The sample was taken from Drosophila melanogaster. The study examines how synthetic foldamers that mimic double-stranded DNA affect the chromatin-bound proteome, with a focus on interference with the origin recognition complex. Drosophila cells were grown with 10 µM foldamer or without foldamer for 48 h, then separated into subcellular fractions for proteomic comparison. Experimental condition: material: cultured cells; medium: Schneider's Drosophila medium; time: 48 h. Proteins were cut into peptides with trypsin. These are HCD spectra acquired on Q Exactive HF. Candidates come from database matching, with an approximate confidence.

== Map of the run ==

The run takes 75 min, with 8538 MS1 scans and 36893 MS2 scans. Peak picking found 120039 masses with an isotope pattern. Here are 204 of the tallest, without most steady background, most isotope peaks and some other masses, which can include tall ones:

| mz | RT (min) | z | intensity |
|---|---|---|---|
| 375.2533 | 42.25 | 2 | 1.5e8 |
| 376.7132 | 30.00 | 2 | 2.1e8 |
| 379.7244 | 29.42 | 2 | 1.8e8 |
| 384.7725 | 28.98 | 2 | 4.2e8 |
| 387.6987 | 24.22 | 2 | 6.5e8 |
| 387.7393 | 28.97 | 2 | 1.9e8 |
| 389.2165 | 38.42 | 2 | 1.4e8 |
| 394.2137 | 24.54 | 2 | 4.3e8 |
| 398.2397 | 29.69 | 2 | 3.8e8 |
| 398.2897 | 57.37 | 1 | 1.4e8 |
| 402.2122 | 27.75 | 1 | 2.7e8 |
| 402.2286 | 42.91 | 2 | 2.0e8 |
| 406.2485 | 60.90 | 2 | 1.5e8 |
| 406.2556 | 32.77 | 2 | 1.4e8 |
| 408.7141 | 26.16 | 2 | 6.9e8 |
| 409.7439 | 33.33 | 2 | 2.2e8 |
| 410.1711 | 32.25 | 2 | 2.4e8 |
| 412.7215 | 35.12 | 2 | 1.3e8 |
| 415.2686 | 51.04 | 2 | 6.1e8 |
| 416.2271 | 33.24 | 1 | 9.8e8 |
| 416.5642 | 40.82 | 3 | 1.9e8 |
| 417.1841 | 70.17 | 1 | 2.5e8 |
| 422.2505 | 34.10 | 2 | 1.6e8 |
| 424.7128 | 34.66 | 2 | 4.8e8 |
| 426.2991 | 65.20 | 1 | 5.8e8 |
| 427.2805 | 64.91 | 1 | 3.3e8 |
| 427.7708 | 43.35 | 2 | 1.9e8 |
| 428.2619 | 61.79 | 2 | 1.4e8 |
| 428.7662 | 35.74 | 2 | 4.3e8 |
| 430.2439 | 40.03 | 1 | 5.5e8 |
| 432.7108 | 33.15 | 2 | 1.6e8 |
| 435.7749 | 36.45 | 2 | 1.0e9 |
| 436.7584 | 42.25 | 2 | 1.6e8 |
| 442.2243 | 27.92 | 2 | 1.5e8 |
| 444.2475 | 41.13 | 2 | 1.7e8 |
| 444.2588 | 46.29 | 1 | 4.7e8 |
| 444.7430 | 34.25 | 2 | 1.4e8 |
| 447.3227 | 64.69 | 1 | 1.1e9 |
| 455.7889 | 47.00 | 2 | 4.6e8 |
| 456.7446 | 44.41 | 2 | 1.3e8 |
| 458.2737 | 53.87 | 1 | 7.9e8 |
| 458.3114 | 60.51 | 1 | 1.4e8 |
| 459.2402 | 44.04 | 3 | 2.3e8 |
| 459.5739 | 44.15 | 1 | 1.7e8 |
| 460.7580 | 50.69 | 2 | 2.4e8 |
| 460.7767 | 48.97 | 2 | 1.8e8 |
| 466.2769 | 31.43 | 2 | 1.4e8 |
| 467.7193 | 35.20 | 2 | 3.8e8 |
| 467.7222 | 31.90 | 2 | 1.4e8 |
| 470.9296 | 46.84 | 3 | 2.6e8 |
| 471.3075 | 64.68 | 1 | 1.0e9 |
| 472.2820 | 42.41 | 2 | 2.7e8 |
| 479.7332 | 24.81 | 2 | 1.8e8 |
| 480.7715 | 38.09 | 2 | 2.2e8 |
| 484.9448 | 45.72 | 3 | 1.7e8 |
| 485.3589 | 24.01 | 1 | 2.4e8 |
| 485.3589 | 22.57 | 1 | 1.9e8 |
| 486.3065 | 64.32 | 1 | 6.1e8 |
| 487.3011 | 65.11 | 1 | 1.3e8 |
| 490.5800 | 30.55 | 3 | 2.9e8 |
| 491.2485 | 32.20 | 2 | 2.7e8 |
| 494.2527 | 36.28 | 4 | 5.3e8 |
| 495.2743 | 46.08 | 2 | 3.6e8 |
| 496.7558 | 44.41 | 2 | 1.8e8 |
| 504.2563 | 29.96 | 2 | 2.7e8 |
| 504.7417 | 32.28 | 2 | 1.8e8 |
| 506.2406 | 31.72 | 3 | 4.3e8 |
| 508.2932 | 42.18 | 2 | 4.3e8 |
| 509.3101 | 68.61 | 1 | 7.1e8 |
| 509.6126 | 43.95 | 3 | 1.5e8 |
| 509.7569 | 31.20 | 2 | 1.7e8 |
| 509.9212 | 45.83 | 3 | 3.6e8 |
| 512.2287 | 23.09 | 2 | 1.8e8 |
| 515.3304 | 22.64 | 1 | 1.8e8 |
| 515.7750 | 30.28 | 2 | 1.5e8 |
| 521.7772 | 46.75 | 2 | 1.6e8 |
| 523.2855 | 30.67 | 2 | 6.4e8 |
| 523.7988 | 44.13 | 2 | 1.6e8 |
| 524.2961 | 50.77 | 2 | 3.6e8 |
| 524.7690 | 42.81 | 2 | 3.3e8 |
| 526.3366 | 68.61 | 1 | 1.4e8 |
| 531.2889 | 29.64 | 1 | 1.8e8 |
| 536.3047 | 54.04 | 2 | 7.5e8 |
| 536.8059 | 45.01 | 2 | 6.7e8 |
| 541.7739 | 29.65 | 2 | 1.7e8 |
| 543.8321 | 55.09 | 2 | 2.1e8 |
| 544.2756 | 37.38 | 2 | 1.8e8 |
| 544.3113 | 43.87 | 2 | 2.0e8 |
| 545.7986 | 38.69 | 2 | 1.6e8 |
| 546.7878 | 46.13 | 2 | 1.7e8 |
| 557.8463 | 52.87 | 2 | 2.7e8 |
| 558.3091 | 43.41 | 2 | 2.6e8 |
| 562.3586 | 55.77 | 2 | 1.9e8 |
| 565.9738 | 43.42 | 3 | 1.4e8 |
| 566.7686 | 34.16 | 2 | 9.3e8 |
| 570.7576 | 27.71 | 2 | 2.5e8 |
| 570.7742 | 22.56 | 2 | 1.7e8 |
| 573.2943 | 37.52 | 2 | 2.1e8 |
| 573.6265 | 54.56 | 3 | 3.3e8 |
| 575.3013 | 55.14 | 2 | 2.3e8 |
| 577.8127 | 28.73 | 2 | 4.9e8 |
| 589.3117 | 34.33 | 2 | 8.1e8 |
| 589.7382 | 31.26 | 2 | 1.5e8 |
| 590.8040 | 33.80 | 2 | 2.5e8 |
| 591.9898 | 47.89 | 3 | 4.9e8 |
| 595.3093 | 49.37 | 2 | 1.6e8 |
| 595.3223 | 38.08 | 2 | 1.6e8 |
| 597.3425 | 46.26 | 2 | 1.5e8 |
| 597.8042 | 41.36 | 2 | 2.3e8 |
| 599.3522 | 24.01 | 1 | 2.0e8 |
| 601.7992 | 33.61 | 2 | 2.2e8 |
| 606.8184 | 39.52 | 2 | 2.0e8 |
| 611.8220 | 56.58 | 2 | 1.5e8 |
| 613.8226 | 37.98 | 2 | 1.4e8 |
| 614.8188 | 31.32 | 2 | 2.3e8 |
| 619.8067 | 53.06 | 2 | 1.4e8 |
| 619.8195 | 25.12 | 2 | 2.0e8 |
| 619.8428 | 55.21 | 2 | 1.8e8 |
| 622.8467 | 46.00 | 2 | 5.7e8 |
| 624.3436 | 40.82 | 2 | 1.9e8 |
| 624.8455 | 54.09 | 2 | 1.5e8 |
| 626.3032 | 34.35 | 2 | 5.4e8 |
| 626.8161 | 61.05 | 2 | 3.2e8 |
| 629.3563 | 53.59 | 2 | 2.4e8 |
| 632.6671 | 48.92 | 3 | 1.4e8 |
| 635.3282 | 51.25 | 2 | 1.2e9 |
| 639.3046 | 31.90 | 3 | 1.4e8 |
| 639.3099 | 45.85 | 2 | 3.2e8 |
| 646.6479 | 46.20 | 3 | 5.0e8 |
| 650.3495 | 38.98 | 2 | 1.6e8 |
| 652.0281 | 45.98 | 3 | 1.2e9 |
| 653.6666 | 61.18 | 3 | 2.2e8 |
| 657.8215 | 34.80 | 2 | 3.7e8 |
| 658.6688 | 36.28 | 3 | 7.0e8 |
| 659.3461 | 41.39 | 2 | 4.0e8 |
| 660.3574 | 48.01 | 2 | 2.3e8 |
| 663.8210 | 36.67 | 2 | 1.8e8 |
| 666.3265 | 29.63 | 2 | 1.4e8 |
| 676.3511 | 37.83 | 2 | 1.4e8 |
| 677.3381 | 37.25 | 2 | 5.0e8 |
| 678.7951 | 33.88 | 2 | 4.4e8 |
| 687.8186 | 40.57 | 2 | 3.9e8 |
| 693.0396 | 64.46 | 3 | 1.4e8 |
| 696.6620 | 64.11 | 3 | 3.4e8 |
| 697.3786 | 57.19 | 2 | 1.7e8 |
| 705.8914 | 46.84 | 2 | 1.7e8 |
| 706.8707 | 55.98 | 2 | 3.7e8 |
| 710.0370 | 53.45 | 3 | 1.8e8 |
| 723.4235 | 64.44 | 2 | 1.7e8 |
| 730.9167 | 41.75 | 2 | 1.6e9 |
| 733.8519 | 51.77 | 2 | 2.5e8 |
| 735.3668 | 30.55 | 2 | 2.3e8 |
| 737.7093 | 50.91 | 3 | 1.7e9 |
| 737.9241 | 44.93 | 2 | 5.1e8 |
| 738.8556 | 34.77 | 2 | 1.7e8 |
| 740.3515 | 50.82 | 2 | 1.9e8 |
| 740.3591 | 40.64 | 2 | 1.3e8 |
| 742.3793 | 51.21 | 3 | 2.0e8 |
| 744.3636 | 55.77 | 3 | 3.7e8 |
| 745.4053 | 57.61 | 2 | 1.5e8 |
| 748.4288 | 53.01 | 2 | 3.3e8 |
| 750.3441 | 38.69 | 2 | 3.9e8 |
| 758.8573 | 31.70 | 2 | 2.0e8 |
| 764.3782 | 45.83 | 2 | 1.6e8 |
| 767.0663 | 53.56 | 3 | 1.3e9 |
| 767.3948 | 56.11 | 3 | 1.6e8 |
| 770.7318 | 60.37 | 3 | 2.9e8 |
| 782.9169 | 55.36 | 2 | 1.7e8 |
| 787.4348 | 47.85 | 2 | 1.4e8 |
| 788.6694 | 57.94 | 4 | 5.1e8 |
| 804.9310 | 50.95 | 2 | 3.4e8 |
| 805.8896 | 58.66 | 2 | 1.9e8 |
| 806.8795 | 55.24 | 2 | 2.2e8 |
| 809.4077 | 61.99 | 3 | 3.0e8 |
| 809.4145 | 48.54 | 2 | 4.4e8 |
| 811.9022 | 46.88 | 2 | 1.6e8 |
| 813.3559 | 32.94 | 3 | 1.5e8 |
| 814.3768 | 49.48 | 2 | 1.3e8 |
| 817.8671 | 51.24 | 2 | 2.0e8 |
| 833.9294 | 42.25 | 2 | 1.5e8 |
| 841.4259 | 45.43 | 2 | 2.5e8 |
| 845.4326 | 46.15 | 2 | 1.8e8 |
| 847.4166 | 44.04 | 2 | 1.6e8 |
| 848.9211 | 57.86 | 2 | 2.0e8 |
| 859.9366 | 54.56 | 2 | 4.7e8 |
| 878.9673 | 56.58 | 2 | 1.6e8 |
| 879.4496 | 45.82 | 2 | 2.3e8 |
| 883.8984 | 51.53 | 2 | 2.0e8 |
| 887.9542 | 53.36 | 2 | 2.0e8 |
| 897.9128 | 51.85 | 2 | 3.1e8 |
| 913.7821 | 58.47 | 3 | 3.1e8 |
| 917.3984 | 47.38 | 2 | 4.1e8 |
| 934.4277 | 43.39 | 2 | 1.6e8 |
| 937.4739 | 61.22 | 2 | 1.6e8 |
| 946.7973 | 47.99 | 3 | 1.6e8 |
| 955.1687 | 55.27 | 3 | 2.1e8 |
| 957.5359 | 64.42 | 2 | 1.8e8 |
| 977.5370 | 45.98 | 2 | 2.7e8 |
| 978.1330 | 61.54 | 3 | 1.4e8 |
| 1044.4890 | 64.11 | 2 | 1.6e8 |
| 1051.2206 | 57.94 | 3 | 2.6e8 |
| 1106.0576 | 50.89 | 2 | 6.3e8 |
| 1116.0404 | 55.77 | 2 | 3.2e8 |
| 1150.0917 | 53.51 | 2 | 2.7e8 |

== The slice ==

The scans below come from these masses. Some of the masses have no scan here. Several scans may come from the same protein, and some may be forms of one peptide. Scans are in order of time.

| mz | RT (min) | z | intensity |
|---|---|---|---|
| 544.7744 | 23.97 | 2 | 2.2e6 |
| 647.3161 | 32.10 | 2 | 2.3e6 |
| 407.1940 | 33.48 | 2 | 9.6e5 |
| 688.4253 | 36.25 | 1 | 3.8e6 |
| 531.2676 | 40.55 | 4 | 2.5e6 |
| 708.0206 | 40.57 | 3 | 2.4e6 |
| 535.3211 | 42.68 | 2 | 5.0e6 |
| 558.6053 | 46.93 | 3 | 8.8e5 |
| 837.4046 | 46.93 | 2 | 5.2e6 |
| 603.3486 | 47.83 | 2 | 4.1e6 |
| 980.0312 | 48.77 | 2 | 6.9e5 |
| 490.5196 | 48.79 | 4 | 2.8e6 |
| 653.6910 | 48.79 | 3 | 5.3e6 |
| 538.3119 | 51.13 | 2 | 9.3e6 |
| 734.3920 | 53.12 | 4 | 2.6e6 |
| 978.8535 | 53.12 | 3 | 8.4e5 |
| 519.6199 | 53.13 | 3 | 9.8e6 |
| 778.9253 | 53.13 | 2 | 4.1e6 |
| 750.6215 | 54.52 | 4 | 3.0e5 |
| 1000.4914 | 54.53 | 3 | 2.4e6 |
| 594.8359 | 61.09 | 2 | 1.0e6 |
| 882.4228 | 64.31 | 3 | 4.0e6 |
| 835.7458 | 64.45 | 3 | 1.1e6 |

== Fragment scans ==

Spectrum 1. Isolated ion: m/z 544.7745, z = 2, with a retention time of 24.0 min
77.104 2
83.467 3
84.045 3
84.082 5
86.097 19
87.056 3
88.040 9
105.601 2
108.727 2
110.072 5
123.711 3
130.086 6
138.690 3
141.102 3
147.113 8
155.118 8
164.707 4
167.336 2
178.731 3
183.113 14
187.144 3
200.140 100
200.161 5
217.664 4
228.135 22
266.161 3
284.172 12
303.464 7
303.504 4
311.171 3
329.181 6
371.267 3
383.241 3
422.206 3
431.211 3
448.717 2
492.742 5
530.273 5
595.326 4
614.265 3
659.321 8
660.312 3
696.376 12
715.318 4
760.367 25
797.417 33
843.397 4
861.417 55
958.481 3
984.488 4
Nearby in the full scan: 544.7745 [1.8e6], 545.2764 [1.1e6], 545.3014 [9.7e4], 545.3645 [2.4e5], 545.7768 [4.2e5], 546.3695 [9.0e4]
Annotated peaks:
| m/z | ion |
|---|---|
| 147.113 | y1 +K |
| 284.172 | y2 +H |
| 383.241 | y3 +V |
| 530.273 | y4 +M[+15.9949] |
| 659.321 | y5 +E |
| 760.367 | y6 +T |
| 861.417 | y7 +T |
| 431.211 | y7^2 |
| 228.135 | b2 +NL |
| 329.181 | b3 +T |
| 130.086 | y1-17 |
| 266.161 | y2-18 |
| 797.417 | y7-64 |
| 843.397 | y7-18 |
| 422.206 | y7-18^2 |
| 311.171 | b3-18 |
| 87.056 | a1 |
| 200.140 | a2 |
| 84.045 | immonium E-18 |
| 84.082 | immonium K-17 |
| 86.097 | immonium L/I |
| 110.072 | immonium H |
Best match: NLTTEM[+15.9949]VHK 99%
Source protein: Uroporphyrinogen decarboxylase (Urod, Q9V595)

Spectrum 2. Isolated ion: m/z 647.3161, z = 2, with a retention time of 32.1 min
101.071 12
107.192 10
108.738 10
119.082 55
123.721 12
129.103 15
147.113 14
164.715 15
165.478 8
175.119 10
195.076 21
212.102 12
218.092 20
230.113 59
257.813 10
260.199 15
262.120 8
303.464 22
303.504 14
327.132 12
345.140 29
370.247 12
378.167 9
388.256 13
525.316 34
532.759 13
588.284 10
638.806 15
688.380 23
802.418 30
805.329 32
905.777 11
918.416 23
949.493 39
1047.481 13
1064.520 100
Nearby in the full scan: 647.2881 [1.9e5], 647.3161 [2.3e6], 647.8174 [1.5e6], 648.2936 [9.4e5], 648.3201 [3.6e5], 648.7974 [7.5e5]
Annotated peaks:
| m/z | ion |
|---|---|
| 147.113 | y1 +K |
| 260.199 | y2 +L |
| 388.256 | y3 +Q |
| 525.316 | y4 +H |
| 688.380 | y5 +Y |
| 802.418 | y6 +N |
| 949.493 | y7 +F |
| 1064.520 | y8 +D |
| 532.759 | y8^2 |
| 230.113 | b2 +TQ |
| 345.140 | b3 +D |
| 129.103 | y1-18 |
| 370.247 | y3-18 |
| 1047.481 | y8-17 |
| 588.284 | y9-17^2 |
| 212.102 | b2-18 |
| 327.132 | b3-18 |
| 638.806 | parent-17^2 |
| 262.120 | internal FN |
| 101.071 | immonium Q |
Best match: TQDFNYHQLK 99%
Source protein: Guanine deaminase (DhpD, Q9VMY9)

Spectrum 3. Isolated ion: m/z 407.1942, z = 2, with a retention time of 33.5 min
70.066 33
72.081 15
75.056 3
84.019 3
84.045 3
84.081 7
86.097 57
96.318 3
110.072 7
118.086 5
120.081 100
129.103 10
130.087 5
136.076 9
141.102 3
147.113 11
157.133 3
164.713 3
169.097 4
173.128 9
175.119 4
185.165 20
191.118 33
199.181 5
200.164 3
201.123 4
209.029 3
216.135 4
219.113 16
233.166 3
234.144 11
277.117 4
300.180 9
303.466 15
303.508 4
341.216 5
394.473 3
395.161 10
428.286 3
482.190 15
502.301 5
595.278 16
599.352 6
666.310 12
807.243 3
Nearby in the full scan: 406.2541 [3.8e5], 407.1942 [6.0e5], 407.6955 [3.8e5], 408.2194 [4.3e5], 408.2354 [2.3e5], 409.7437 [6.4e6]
Annotated peaks:
| m/z | ion |
|---|---|
| 147.113 | y1 +K |
| 234.144 | y2 +S |
| 395.161 | y3 +C[+58.0055] |
| 482.190 | y4 +S |
| 595.278 | y5 +L |
| 666.310 | y6 +A |
| 219.113 | b2 +FA |
| 129.103 | y1-18 |
| 130.087 | y1-17 |
| 216.135 | y2-18 |
| 191.118 | a2 |
| 173.128 | internal LS-28 |
| 201.123 | internal LS |
| 84.081 | immonium K-17 |
| 86.097 | immonium L/I |
| 120.081 | immonium F |
Best match: FALSC[+58.0055]SK 90%
Source protein: Guanine deaminase (DhpD, Q9VMY9)

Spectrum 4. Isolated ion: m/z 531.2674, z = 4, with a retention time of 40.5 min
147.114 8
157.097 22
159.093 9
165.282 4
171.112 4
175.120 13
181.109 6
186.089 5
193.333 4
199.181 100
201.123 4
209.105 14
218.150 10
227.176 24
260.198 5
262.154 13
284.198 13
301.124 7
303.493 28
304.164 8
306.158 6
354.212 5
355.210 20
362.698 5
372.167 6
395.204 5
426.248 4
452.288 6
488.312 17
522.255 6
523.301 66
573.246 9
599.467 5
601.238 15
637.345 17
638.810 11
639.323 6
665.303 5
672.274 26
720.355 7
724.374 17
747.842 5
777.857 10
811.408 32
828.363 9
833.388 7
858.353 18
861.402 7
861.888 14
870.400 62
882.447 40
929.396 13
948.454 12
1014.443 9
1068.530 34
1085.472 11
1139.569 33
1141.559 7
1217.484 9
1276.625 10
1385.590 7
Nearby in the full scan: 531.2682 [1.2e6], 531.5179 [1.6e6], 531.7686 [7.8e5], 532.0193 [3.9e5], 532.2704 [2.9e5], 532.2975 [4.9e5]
Annotated peaks:
| m/z | ion |
|---|---|
| 147.114 | y1 +K |
| 218.150 | y2 +A |
| 355.210 | y3 +H |
| 426.248 | y4 +A |
| 523.301 | y5 +P |
| 262.154 | y5^2 |
| 637.345 | y6 +N |
| 724.374 | y7 +S |
| 811.408 | y8 +S |
| 882.447 | y9 +A |
| 1068.530 | y10 +W |
| 1139.569 | y11 +A |
| 1276.625 | y12 +H |
| 638.810 | y12^2 |
| 720.355 | y13^2 +Y |
| 777.857 | y14^2 +D |
| 870.400 | y16^2 +GQ |
| 948.454 | y18^2 +GV |
| 227.176 | b2 +II |
| 284.198 | b3 +G |
| 201.123 | y2-17 |
| 861.402 | y16-18^2 |
| 861.888 | y16-17^2 |
| 199.181 | a2 |
| 157.097 | internal GV |
| 171.112 | internal IG |
| 181.109 | internal HA-28 |
| 186.089 | internal GQ |
| 209.105 | internal HA |
| 306.158 | internal PAH |
| 372.167 | internal YHA |
| 159.093 | immonium W |
Best match: IIGVGQDYHAWASSNPAHAK 99%
Source protein: Guanine deaminase (DhpD, Q9VMY9)

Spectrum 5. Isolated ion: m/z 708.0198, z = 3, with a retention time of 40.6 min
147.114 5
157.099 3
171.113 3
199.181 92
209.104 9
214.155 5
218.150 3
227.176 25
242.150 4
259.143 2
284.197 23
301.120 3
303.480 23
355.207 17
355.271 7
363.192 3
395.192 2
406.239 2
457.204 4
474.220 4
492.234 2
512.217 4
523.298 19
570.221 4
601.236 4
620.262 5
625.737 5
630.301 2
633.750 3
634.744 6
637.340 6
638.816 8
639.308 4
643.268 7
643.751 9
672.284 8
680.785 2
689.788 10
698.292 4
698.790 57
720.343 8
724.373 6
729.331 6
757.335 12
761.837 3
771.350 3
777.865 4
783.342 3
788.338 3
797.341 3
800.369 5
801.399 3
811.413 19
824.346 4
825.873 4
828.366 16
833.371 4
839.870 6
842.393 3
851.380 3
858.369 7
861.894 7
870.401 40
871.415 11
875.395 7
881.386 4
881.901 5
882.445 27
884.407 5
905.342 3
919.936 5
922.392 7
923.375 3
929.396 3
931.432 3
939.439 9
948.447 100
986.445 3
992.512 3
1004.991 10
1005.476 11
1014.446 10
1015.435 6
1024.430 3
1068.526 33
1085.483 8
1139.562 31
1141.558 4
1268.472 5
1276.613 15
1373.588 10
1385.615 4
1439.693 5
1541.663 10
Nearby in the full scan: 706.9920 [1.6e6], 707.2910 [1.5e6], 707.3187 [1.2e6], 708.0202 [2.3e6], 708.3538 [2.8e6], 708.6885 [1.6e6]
Same neutral mass as scan 4, at another charge and at about the same time. Recurring here: scan 4's y10, y11, y12, y12^2, y13^2, y14^2, y16^2 and y18^2.
Annotated peaks:
| m/z | ion |
|---|---|
| 147.114 | y1 +K |
| 218.150 | y2 +A |
| 355.207 | y3 +H |
| 523.298 | y5 +PA |
| 637.340 | y6 +N |
| 724.373 | y7 +S |
| 811.413 | y8 +S |
| 882.445 | y9 +A |
| 1068.526 | y10 +W |
| 1139.562 | y11 +A |
| 1276.613 | y12 +H |
| 638.816 | y12^2 |
| 1439.693 | y13 +Y |
| 720.343 | y13^2 |
| 777.865 | y14^2 +D |
| 870.401 | y16^2 +GQ |
| 919.936 | y17^2 +V |
| 948.447 | y18^2 +G |
| 1004.991 | y19^2 +I |
| 227.176 | b2 +II |
| 284.197 | b3 +G |
| 800.369 | b15^2 |
| 630.301 | y12-17^2 |
| 833.371 | y15-17^2 |
| 861.894 | y16-17^2 |
| 939.439 | y18-18^2 |
| 199.181 | a2 |
| 157.099 | internal GV |
| 171.113 | internal IG |
| 209.104 | internal HA |
Best match: IIGVGQDYHAWASSNPAHAK 99%
Source protein: Guanine deaminase (DhpD, Q9VMY9)

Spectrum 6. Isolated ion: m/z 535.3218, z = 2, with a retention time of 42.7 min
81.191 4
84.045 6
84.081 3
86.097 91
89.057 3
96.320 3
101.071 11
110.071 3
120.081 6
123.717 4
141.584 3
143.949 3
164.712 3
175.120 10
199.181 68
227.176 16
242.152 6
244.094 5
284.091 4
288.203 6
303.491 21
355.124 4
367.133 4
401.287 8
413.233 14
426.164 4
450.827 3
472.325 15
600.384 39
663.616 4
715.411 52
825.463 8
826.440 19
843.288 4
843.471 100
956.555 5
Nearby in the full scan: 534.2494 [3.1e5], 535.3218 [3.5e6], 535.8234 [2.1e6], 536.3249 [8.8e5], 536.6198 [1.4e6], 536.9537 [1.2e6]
Annotated peaks:
| m/z | ion |
|---|---|
| 175.120 | y1 +R |
| 288.203 | y2 +L |
| 401.287 | y3 +L |
| 472.325 | y4 +A |
| 600.384 | y6 +GA |
| 715.411 | y7 +D |
| 843.471 | y8 +Q |
| 956.555 | y9 +I |
| 227.176 | b2 +II |
| 825.463 | y8-18 |
| 826.440 | y8-17 |
| 413.233 | y8-18^2 |
| 199.181 | a2 |
| 242.152 | internal IQ |
| 244.094 | internal QD |
| 84.045 | immonium Q-17 |
| 86.097 | immonium L/I |
| 101.071 | immonium Q |
Best match: IIQDGAALLR 99%
Source protein: Serine/threonine-protein phosphatase 2B catalytic subunit 2 (Pp2B-14D, Q27889)

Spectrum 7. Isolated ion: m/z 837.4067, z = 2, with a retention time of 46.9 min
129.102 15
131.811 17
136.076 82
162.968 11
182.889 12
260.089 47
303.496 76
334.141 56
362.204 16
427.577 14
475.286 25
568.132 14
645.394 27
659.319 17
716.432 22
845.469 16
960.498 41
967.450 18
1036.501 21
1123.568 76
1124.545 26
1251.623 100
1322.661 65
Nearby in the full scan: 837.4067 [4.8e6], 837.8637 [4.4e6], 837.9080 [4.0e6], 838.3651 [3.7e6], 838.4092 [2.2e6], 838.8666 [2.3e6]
Annotated peaks:
| m/z | ion |
|---|---|
| 362.204 | y3 +TNK |
| 475.286 | y4 +L |
| 645.394 | y6 +GL |
| 716.432 | y7 +A |
| 845.469 | y8 +E |
| 960.498 | y9 +D |
| 1123.568 | y10 +Y |
| 1251.623 | y12 +GA |
| 1322.661 | y13 +A |
| 129.102 | y1-18 |
| 334.141 | b3-18 |
| 136.076 | immonium Y |
Best match: TSYAGAYDEAGLLTNK 99%
Source protein: Guanine deaminase (DhpD, Q9VMY9)

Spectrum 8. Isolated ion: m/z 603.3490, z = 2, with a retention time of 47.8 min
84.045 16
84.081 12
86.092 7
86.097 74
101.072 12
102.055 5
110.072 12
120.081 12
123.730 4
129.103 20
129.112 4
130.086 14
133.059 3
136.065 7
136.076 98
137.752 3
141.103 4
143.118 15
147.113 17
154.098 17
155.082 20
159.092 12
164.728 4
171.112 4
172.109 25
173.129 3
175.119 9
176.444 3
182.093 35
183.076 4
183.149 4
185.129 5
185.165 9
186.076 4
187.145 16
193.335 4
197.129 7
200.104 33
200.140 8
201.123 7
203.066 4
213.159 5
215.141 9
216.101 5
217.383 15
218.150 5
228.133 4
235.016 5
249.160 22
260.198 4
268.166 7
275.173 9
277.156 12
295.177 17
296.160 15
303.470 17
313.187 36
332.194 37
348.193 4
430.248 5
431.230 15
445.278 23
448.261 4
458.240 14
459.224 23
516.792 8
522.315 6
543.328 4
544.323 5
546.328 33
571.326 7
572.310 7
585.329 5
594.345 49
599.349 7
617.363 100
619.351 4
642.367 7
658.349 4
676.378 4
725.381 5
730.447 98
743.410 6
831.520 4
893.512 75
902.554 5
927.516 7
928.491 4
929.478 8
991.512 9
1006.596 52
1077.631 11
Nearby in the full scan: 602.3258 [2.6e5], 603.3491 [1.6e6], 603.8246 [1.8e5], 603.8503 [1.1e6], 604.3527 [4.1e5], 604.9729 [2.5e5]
Annotated peaks:
| m/z | ion |
|---|---|
| 147.113 | y1 +K |
| 218.150 | y2 +A |
| 275.173 | y3 +G |
| 332.194 | y4 +G |
| 445.278 | y5 +L |
| 546.328 | y6 +T |
| 617.363 | y7 +A |
| 730.447 | y8 +L |
| 893.512 | y9 +Y |
| 1006.596 | y10 +L |
| 1077.631 | y11 +A |
| 200.104 | b2 +QA |
| 313.187 | b3 +L |
| 129.103 | y1-18 |
| 130.086 | y1-17 |
| 200.140 | y2-18 |
| 201.123 | y2-17 |
| 599.349 | y7-18 |
| 182.093 | b2-18 |
| 183.076 | b2-17 |
| 295.177 | b3-18 |
| 296.160 | b3-17 |
| 458.240 | b4-18 |
| 459.224 | b4-17 |
| 571.326 | b5-18 |
| 572.310 | b5-17 |
| 642.367 | b6-18 |
| 743.410 | b7-18 |
| 101.072 | a1 |
| 172.109 | a2 |
| 594.345 | parent-18^2 |
| 143.118 | internal LG-28 |
| 171.112 | internal LG |
| 185.129 | internal AL |
| 187.145 | internal TL-28 |
| 197.129 | internal TL-18 |
| 215.141 | internal TL |
| 228.133 | internal LGG |
| 249.160 | internal LY-28 |
| 277.156 | internal LY |
| 348.193 | internal ALY |
| 84.045 | immonium Q-17 |
| 84.081 | immonium K-17 |
| 86.097 | immonium L/I |
| 136.076 | immonium Y |
Best match: QALYLATLGGAK 99%
Source protein: Guanine deaminase (DhpD, Q9VMY9)

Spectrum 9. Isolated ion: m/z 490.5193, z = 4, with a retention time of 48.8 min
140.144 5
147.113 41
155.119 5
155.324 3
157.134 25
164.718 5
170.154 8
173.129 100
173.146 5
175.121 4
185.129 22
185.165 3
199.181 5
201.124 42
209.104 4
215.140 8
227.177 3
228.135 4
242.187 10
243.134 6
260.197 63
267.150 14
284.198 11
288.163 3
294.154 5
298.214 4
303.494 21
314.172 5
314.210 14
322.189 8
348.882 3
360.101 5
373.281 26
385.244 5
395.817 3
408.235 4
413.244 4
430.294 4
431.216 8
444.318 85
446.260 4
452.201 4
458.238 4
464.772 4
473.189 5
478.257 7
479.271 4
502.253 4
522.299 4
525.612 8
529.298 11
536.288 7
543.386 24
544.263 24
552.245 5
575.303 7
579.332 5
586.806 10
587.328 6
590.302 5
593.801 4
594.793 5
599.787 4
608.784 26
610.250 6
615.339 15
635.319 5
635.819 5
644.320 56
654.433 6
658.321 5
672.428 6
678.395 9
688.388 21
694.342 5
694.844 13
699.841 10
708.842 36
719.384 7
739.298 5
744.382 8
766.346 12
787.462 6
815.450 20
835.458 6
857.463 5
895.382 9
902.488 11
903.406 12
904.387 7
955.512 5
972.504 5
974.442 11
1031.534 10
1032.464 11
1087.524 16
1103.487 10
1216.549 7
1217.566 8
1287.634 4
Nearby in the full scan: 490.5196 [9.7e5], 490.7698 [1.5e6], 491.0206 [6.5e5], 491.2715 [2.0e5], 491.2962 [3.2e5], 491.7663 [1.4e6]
Annotated peaks:
| m/z | ion |
|---|---|
| 147.113 | y1 +K |
| 260.197 | y2 +L |
| 373.281 | y3 +L |
| 444.318 | y4 +A |
| 543.386 | y5 +V |
| 672.428 | y6 +E |
| 787.462 | y7 +D |
| 902.488 | y8 +D |
| 1031.534 | y9 +E |
| 719.384 | y13^2 |
| 525.612 | y14^3 +H |
| 201.124 | b2 +TV |
| 314.210 | b3 +L |
| 385.244 | b4 +A |
| 522.299 | b5 +H |
| 579.332 | b6 +G |
| 678.395 | b7 +V |
| 815.450 | b8 +H |
| 408.235 | b8^2 |
| 464.772 | b9^2 +L |
| 529.298 | b10^2 +E |
| 586.806 | b11^2 +D |
| 1287.634 | b12 +D |
| 644.320 | b12^2 |
| 708.842 | b13^2 +E |
| 242.187 | y2-18 |
| 635.319 | b12-18^2 |
| 699.841 | b13-18^2 |
| 173.129 | a2 |
| 157.134 | internal LA-28 |
| 185.129 | internal LA |
| 199.181 | internal LL-28 |
| 209.104 | internal AH |
| 215.140 | internal LE-28 |
| 227.177 | internal LL |
| 243.134 | internal LE |
| 284.198 | internal VLA |
| 298.214 | internal ALL |
| 322.189 | internal LAH |
| 431.216 | internal HGVH |
| 473.189 | internal LEDD |
| 635.819 | b12-18^2 isotope |
Best match: TVLAHGVHLEDDEVALLK 99%
Source protein: Guanine deaminase (DhpD, Q9VMY9)

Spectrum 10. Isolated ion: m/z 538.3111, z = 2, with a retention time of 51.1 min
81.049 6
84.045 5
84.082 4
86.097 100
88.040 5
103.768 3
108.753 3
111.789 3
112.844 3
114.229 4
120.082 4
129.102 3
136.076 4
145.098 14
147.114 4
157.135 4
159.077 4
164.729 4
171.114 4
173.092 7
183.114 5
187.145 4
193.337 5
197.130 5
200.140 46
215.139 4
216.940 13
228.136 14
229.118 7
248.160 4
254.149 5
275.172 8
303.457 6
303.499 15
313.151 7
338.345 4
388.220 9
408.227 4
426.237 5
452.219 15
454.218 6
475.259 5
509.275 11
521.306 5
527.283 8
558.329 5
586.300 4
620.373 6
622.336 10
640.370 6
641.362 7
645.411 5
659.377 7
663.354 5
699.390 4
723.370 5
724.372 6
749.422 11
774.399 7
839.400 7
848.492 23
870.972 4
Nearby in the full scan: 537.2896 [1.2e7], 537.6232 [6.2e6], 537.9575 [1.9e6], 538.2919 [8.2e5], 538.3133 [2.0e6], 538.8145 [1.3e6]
Annotated peaks:
| m/z | ion |
|---|---|
| 147.114 | y1 +K |
| 275.172 | y3 +AG |
| 521.306 | y5 +FV |
| 620.373 | y6 +V |
| 749.422 | y7 +E |
| 848.492 | y8 +V |
| 228.136 | b2 +NI |
| 129.102 | y1-18 |
| 200.140 | a2 |
| 171.114 | internal VA |
| 229.118 | internal VE |
| 475.259 | internal VEVF |
| 84.045 | immonium E-18 |
| 84.082 | immonium K-17 |
| 86.097 | immonium L/I |
| 120.082 | immonium F |
Best match: NIVEVFVAGK 99%
Source protein: Guanine deaminase (DhpD, Q9VMY9)

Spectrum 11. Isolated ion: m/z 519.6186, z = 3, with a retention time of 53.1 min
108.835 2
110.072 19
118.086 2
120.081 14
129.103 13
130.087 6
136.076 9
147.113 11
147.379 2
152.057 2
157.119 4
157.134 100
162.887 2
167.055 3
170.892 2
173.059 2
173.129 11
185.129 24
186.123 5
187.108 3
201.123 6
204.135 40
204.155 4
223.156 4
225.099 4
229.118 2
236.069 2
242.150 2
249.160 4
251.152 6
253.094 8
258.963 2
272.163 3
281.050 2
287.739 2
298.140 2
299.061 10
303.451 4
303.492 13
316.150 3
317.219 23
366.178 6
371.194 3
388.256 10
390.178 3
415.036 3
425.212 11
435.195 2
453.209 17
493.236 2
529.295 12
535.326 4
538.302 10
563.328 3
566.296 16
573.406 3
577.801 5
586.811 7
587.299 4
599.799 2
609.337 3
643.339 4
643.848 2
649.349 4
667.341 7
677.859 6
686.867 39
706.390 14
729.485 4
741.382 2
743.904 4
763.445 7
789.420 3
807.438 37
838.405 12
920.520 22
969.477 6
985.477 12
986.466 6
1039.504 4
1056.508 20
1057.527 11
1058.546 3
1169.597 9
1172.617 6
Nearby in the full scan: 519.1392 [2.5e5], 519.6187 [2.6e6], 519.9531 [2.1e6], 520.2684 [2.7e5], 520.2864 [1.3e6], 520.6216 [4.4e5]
Annotated peaks:
| m/z | ion |
|---|---|
| 147.113 | y1 +K |
| 204.135 | y2 +G |
| 317.219 | y3 +L |
| 388.256 | y4 +A |
| 535.326 | y5 +F |
| 706.390 | y7 +GN |
| 807.438 | y8 +T |
| 920.520 | y9 +L |
| 529.295 | y10^2 +H |
| 1172.617 | y11 +D |
| 586.811 | y11^2 |
| 686.867 | y13^2 +SL |
| 185.129 | b2 +AL |
| 272.163 | b3 +S |
| 1169.597 | b11 |
| 129.103 | y1-18 |
| 130.087 | y1-17 |
| 186.123 | y2-18 |
| 187.108 | y2-17 |
| 577.801 | y11-18^2 |
| 677.859 | y13-18^2 |
| 157.134 | a2 |
| 173.129 | internal LS-28 |
| 201.123 | internal LS |
| 223.156 | internal HL-28 |
| 225.099 | internal DH-28 |
| 229.118 | internal LD |
| 242.150 | internal ALG |
| 251.152 | internal HL |
| 253.094 | internal DH |
| 298.140 | internal SLD-18 |
| 316.150 | internal SLD |
| 366.178 | internal LDH |
| 390.178 | internal GNFA |
| 453.209 | internal SLDH |
| 110.072 | immonium H |
| 120.081 | immonium F |
Best match: ALSLDHLTGNFALGK 99%
Source protein: Guanine deaminase (DhpD, Q9VMY9)

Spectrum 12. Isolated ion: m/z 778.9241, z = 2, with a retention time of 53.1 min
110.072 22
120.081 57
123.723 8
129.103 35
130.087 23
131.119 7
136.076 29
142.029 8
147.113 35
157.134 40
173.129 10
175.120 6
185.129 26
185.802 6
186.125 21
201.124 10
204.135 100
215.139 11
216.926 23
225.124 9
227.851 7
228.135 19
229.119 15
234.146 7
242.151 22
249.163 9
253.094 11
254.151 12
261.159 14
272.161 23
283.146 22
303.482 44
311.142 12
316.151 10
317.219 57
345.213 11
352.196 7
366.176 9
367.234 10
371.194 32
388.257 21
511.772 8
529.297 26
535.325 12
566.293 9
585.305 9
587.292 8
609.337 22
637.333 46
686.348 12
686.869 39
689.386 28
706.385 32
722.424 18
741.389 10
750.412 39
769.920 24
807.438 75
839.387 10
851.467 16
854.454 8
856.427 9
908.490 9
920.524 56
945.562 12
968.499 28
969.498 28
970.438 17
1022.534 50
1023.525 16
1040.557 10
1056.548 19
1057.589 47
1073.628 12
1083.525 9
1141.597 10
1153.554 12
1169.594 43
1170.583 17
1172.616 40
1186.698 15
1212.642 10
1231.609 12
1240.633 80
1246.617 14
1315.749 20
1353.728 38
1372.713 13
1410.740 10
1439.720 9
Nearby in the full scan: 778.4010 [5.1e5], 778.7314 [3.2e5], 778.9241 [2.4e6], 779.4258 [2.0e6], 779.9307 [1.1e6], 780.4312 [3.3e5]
Same neutral mass as scan 11, at another charge and at about the same time. Shared peaks include scan 11's y4, y5, y7, y8, y9, y10^2, y11 and y13^2.
Annotated peaks:
| m/z | ion |
|---|---|
| 147.113 | y1 +K |
| 204.135 | y2 +G |
| 317.219 | y3 +L |
| 388.257 | y4 +A |
| 535.325 | y5 +F |
| 706.385 | y7 +GN |
| 807.438 | y8 +T |
| 920.524 | y9 +L |
| 1057.589 | y10 +H |
| 529.297 | y10^2 |
| 1172.616 | y11 +D |
| 1372.713 | y13 +SL |
| 686.869 | y13^2 |
| 185.129 | b2 +AL |
| 272.161 | b3 +S |
| 637.333 | b6 +LDH |
| 750.412 | b7 +L |
| 851.467 | b8 +T |
| 908.490 | b9 +G |
| 1022.534 | b10 +N |
| 511.772 | b10^2 |
| 1169.594 | b11 +F |
| 585.305 | b11^2 |
| 1240.633 | b12 +A |
| 1353.728 | b13 +L |
| 1410.740 | b14 +G |
| 129.103 | y1-18 |
| 130.087 | y1-17 |
| 186.125 | y2-18 |
| 1040.557 | y10-17 |
| 254.151 | b3-18 |
| 367.234 | b4-18 |
| 157.134 | a2 |
| 609.337 | a6 |
| 722.424 | a7 |
| 1141.597 | a11 |
| 1212.642 | a12 |
| 769.920 | parent-18^2 |
| 173.129 | internal LS-28 |
| 201.124 | internal LS |
| 215.139 | internal LT |
| 229.119 | internal LD |
| 253.094 | internal DH |
| 316.151 | internal SLD |
| 366.176 | internal LDH |
| 110.072 | immonium H |
| 120.081 | immonium F |
Best match: ALSLDHLTGNFALGK 99%
Source protein: Guanine deaminase (DhpD, Q9VMY9)
Probably mixed in: IQEIQDTGVILLSK (2+, m/z 778.95): y2 234.146, b2 242.151, b3 371.194, y9 945.562, y10 1073.628, y12 1315.749

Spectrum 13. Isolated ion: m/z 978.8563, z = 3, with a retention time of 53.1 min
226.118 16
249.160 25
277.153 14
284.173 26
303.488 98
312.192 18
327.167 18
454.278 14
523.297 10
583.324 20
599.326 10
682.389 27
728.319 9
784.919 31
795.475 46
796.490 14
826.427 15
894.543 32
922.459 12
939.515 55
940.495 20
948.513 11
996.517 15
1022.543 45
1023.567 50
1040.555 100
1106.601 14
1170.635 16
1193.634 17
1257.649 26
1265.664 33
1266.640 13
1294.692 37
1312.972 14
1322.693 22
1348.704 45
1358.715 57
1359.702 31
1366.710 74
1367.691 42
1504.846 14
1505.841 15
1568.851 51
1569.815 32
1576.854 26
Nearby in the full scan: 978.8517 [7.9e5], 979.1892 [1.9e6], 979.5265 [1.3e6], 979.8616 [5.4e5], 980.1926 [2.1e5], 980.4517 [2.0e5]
Annotated peaks:
| m/z | ion |
|---|---|
| 284.173 | y2 +HK |
| 454.278 | y4 +AV |
| 583.324 | y5 +E |
| 682.389 | y6 +V |
| 795.475 | y7 +L |
| 894.543 | y8 +V |
| 1023.567 | y9 +E |
| 1170.635 | y10 +M[+15.9949] |
| 1257.649 | y11 +S |
| 1358.715 | y12 +T |
| 1568.851 | y14 +PI |
| 784.919 | y14^2 |
| 277.153 | b2 +YI |
| 826.427 | b8 |
| 939.515 | b9 +I |
| 1040.555 | b10 +T |
| 1265.664 | b12 +PQ |
| 1366.710 | b13 +T |
| 1576.854 | b15 +PI |
| 1504.846 | y14-64 |
| 1022.543 | b10-18 |
| 1348.704 | b13-18 |
| 249.160 | a2 |
| 226.118 | internal PQ |
| 312.192 | internal ITP |
| 327.167 | internal TPQ |
| 1505.841 | y14-64 isotope |
Best match: YIANLGHGITPQTPITSM[+15.9949]EVLVEAVHK 99%
Source protein: Uroporphyrinogen decarboxylase (Urod, Q9V595)

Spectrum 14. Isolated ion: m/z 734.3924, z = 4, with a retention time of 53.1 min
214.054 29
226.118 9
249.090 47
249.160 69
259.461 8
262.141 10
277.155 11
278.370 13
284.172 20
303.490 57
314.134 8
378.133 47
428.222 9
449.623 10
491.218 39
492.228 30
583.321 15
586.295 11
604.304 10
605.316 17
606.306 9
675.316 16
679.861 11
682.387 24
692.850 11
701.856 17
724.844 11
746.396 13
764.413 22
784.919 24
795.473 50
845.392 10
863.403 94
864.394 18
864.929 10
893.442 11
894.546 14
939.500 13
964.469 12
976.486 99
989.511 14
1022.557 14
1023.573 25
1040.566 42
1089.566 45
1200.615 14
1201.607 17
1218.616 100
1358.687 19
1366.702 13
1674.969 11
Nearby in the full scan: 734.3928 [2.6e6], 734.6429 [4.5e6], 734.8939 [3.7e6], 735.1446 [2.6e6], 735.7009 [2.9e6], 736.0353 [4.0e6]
Same neutral mass as scan 13, at another charge and at about the same time. Shared peaks include scan 13's y2, y5, y6, y7, y8, y9, y12 and y14^2.
Annotated peaks:
| m/z | ion |
|---|---|
| 284.172 | y2 +HK |
| 583.321 | y5 +EAV |
| 682.387 | y6 +V |
| 795.473 | y7 +L |
| 894.546 | y8 +V |
| 1023.573 | y9 +E |
| 1358.687 | y12 +TSM[+15.9949] |
| 679.861 | y12^2 |
| 784.919 | y14^2 +PI |
| 277.155 | b2 +YI |
| 939.500 | b9 |
| 1040.566 | b10 +T |
| 1366.702 | b13 +PQT |
| 989.511 | y18-18^2 |
| 1022.557 | b10-18 |
| 249.160 | a2 |
Best match: YIANLGHGITPQTPITSM[+15.9949]EVLVEAVHK 90%
Source protein: Uroporphyrinogen decarboxylase (Urod, Q9V595)
Probably mixed in: TM[+15.9949]ELIEELTEDK (2+, m/z 733.85): b2 249.090, y2 262.141, b3 378.133, b4 491.218, y4 492.228, b5 604.304, y5 605.316, y7 863.403, y8 976.486, y9 1089.566, y10 1218.616

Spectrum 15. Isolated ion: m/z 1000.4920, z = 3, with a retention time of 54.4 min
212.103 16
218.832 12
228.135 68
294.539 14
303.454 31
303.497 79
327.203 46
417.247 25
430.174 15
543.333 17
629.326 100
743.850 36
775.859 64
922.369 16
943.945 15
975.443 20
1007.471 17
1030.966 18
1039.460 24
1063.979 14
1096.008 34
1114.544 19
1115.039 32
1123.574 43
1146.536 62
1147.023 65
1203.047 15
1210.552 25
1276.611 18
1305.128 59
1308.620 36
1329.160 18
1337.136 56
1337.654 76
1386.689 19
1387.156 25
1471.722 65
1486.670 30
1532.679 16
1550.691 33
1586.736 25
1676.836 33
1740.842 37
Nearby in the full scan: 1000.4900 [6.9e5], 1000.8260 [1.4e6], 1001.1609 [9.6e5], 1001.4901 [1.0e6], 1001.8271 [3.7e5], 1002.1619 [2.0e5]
Annotated peaks:
| m/z | ion |
|---|---|
| 417.247 | y3 +ELR |
| 629.326 | y5 +PD |
| 1210.552 | y9 |
| 1550.691 | y12 +PQD |
| 775.859 | y12^2 |
| 975.443 | y16^2 |
| 1039.460 | y17^2 +Q |
| 1096.008 | y18^2 +L |
| 1146.536 | y19^2 +T |
| 1308.620 | y22^2 +PNI |
| 1337.136 | y23^2 +G |
| 228.135 | b2 +NL |
| 327.203 | b3 +V |
| 1532.679 | y12-18 |
| 743.850 | y12-64^2 |
| 1007.471 | y17-64^2 |
| 1030.966 | y17-17^2 |
| 1305.128 | y23-64^2 |
| 212.103 | internal PN |
Best match: NLVGPNITLQGNLDPQDM[+15.9949]YRDPDELR 90%
Source protein: Uroporphyrinogen decarboxylase (Urod, Q9V595)

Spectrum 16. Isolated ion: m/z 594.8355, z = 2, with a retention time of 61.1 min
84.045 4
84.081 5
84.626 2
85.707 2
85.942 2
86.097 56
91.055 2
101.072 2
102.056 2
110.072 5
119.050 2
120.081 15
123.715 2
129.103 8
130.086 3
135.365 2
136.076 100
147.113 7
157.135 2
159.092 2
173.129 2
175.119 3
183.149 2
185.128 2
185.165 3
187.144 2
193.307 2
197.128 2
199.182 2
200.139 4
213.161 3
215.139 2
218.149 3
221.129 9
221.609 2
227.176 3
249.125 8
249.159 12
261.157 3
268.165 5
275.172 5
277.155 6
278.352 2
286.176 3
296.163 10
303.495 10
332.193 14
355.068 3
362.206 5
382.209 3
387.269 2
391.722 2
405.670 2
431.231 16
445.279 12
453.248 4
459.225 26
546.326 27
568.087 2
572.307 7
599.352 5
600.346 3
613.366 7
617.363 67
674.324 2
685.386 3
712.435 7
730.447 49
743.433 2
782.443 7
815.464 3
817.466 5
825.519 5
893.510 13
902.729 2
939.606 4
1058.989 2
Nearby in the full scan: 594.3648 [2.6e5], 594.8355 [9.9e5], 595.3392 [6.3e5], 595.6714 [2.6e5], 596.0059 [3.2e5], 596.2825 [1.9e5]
Relative to scan 8, the neutral mass is about 17.03 Da lighter. Shared peaks include scan 8's y2, y3, y4, y5, y6, y7, y8 and y9. Moved by the same mass: scan 8's b3 to 296.163.
Annotated peaks:
| m/z | ion |
|---|---|
| 147.113 | y1 +K |
| 218.149 | y2 +A |
| 275.172 | y3 +G |
| 332.193 | y4 +G |
| 445.279 | y5 +L |
| 546.326 | y6 +T |
| 617.363 | y7 +A |
| 730.447 | y8 +L |
| 893.510 | y9 +Y |
| 296.163 | b3 +[-17.0265]-QAL |
| 459.225 | b4 +Y |
| 572.307 | b5 +L |
| 129.103 | y1-18 |
| 130.086 | y1-17 |
| 200.139 | y2-18 |
| 599.352 | y7-18 |
| 712.435 | y8-18 |
| 84.045 | a1 |
| 268.165 | a3 |
| 431.231 | a4 |
| 157.135 | internal AL-28 |
| 185.128 | internal AL |
| 187.144 | internal TL-28 |
| 197.128 | internal TL-18 |
| 215.139 | internal TL |
| 249.159 | internal LY-28 |
| 277.155 | internal LY |
| 286.176 | internal LAT |
| 84.081 | immonium K-17 |
| 86.097 | immonium L/I |
| 101.072 | immonium Q |
| 136.076 | immonium Y |
Best match: [-17.0265]-QALYLATLGGAK 99%
Source protein: Guanine deaminase (DhpD, Q9VMY9)
Probably mixed in: TFLIVPELVR (2+, m/z 593.86): y1 175.119, b2 249.125, b3 362.206, y3 387.269, y5 613.366, y7 825.519

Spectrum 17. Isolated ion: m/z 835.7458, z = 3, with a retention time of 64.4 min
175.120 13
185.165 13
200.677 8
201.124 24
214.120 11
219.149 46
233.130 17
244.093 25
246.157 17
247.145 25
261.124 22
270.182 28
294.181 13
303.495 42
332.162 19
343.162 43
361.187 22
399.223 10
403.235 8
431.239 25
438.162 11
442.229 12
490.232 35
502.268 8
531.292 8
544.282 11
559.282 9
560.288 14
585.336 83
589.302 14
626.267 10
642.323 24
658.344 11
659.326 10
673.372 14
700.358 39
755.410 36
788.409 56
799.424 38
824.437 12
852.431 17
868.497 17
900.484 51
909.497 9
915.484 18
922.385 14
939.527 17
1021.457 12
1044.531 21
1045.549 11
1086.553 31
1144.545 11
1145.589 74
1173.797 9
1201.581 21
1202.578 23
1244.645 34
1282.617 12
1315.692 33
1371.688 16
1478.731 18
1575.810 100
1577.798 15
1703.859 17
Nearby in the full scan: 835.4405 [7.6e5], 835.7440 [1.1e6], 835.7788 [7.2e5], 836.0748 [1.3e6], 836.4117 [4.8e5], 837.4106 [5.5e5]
Annotated peaks:
| m/z | ion |
|---|---|
| 175.120 | y1 +R |
| 246.157 | y2 +A |
| 585.336 | y5 +PLE |
| 700.358 | y6 +D |
| 799.424 | y7 +V |
| 900.484 | y8 +T |
| 1086.553 | y9 +W |
| 1201.581 | y10 +D |
| 1371.688 | y12 +GL |
| 922.385 | b8 |
| 1021.457 | b9 +V |
| 442.229 | y8-17^2 |
| 626.267 | b6-18 |
| 270.182 | internal VIG |
| 399.223 | internal IGLD |
| 1202.578 | y10 isotope |
Best match: EQSELGYDVIGLDWTVDPLEAR 99%
Source protein: Uroporphyrinogen decarboxylase (Urod, Q9V595)

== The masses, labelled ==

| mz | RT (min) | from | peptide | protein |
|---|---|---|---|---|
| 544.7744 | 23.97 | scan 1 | NLTTEM[+15.9949]VHK | Urod |
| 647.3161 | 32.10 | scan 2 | TQDFNYHQLK | DhpD |
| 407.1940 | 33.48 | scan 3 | FALSC[+58.0055]SK | DhpD |
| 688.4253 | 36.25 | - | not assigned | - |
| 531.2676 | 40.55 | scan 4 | IIGVGQDYHAWASSNPAHAK | DhpD |
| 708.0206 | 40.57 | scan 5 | IIGVGQDYHAWASSNPAHAK | DhpD |
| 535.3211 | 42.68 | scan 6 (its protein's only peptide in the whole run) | IIQDGAALLR | Pp2B-14D (rests on one peptide) |
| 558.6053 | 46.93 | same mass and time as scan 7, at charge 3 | TSYAGAYDEAGLLTNK | DhpD |
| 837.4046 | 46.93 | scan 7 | TSYAGAYDEAGLLTNK | DhpD |
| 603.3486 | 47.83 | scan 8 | QALYLATLGGAK | DhpD |
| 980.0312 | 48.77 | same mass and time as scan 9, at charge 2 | TVLAHGVHLEDDEVALLK | DhpD |
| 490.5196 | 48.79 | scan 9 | TVLAHGVHLEDDEVALLK | DhpD |
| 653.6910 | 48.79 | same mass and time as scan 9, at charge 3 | TVLAHGVHLEDDEVALLK | DhpD |
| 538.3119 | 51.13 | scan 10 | NIVEVFVAGK | DhpD |
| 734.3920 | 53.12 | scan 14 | YIANLGHGITPQTPITSM[+15.9949]EVLVEAVHK | Urod |
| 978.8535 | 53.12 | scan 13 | YIANLGHGITPQTPITSM[+15.9949]EVLVEAVHK | Urod |
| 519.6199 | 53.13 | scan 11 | ALSLDHLTGNFALGK | DhpD |
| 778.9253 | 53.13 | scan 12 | ALSLDHLTGNFALGK | DhpD |
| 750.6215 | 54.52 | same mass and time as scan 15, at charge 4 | NLVGPNITLQGNLDPQDM[+15.9949]YRDPDELR | Urod |
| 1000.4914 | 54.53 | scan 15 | NLVGPNITLQGNLDPQDM[+15.9949]YRDPDELR | Urod |
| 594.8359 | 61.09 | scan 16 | [-17.0265]-QALYLATLGGAK | DhpD |
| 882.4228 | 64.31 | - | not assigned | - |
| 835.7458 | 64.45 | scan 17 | EQSELGYDVIGLDWTVDPLEAR | Urod |

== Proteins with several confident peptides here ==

- Scans 1, 13, 14, 15 and 17: 4 peptides of Uroporphyrinogen decarboxylase (Urod, Q9V595). These scans cover residues 266-322 and 328-354 of its 356 residues.
- Scans 2, 3, 4, 5, 7, 8, 9, 10, 11, 12 and 16: 8 peptides of Guanine deaminase (DhpD, Q9VMY9). These scans cover residues 34-53, 205-211, 248-281, 358-367, 370-396 and 432-441 of its 448 residues.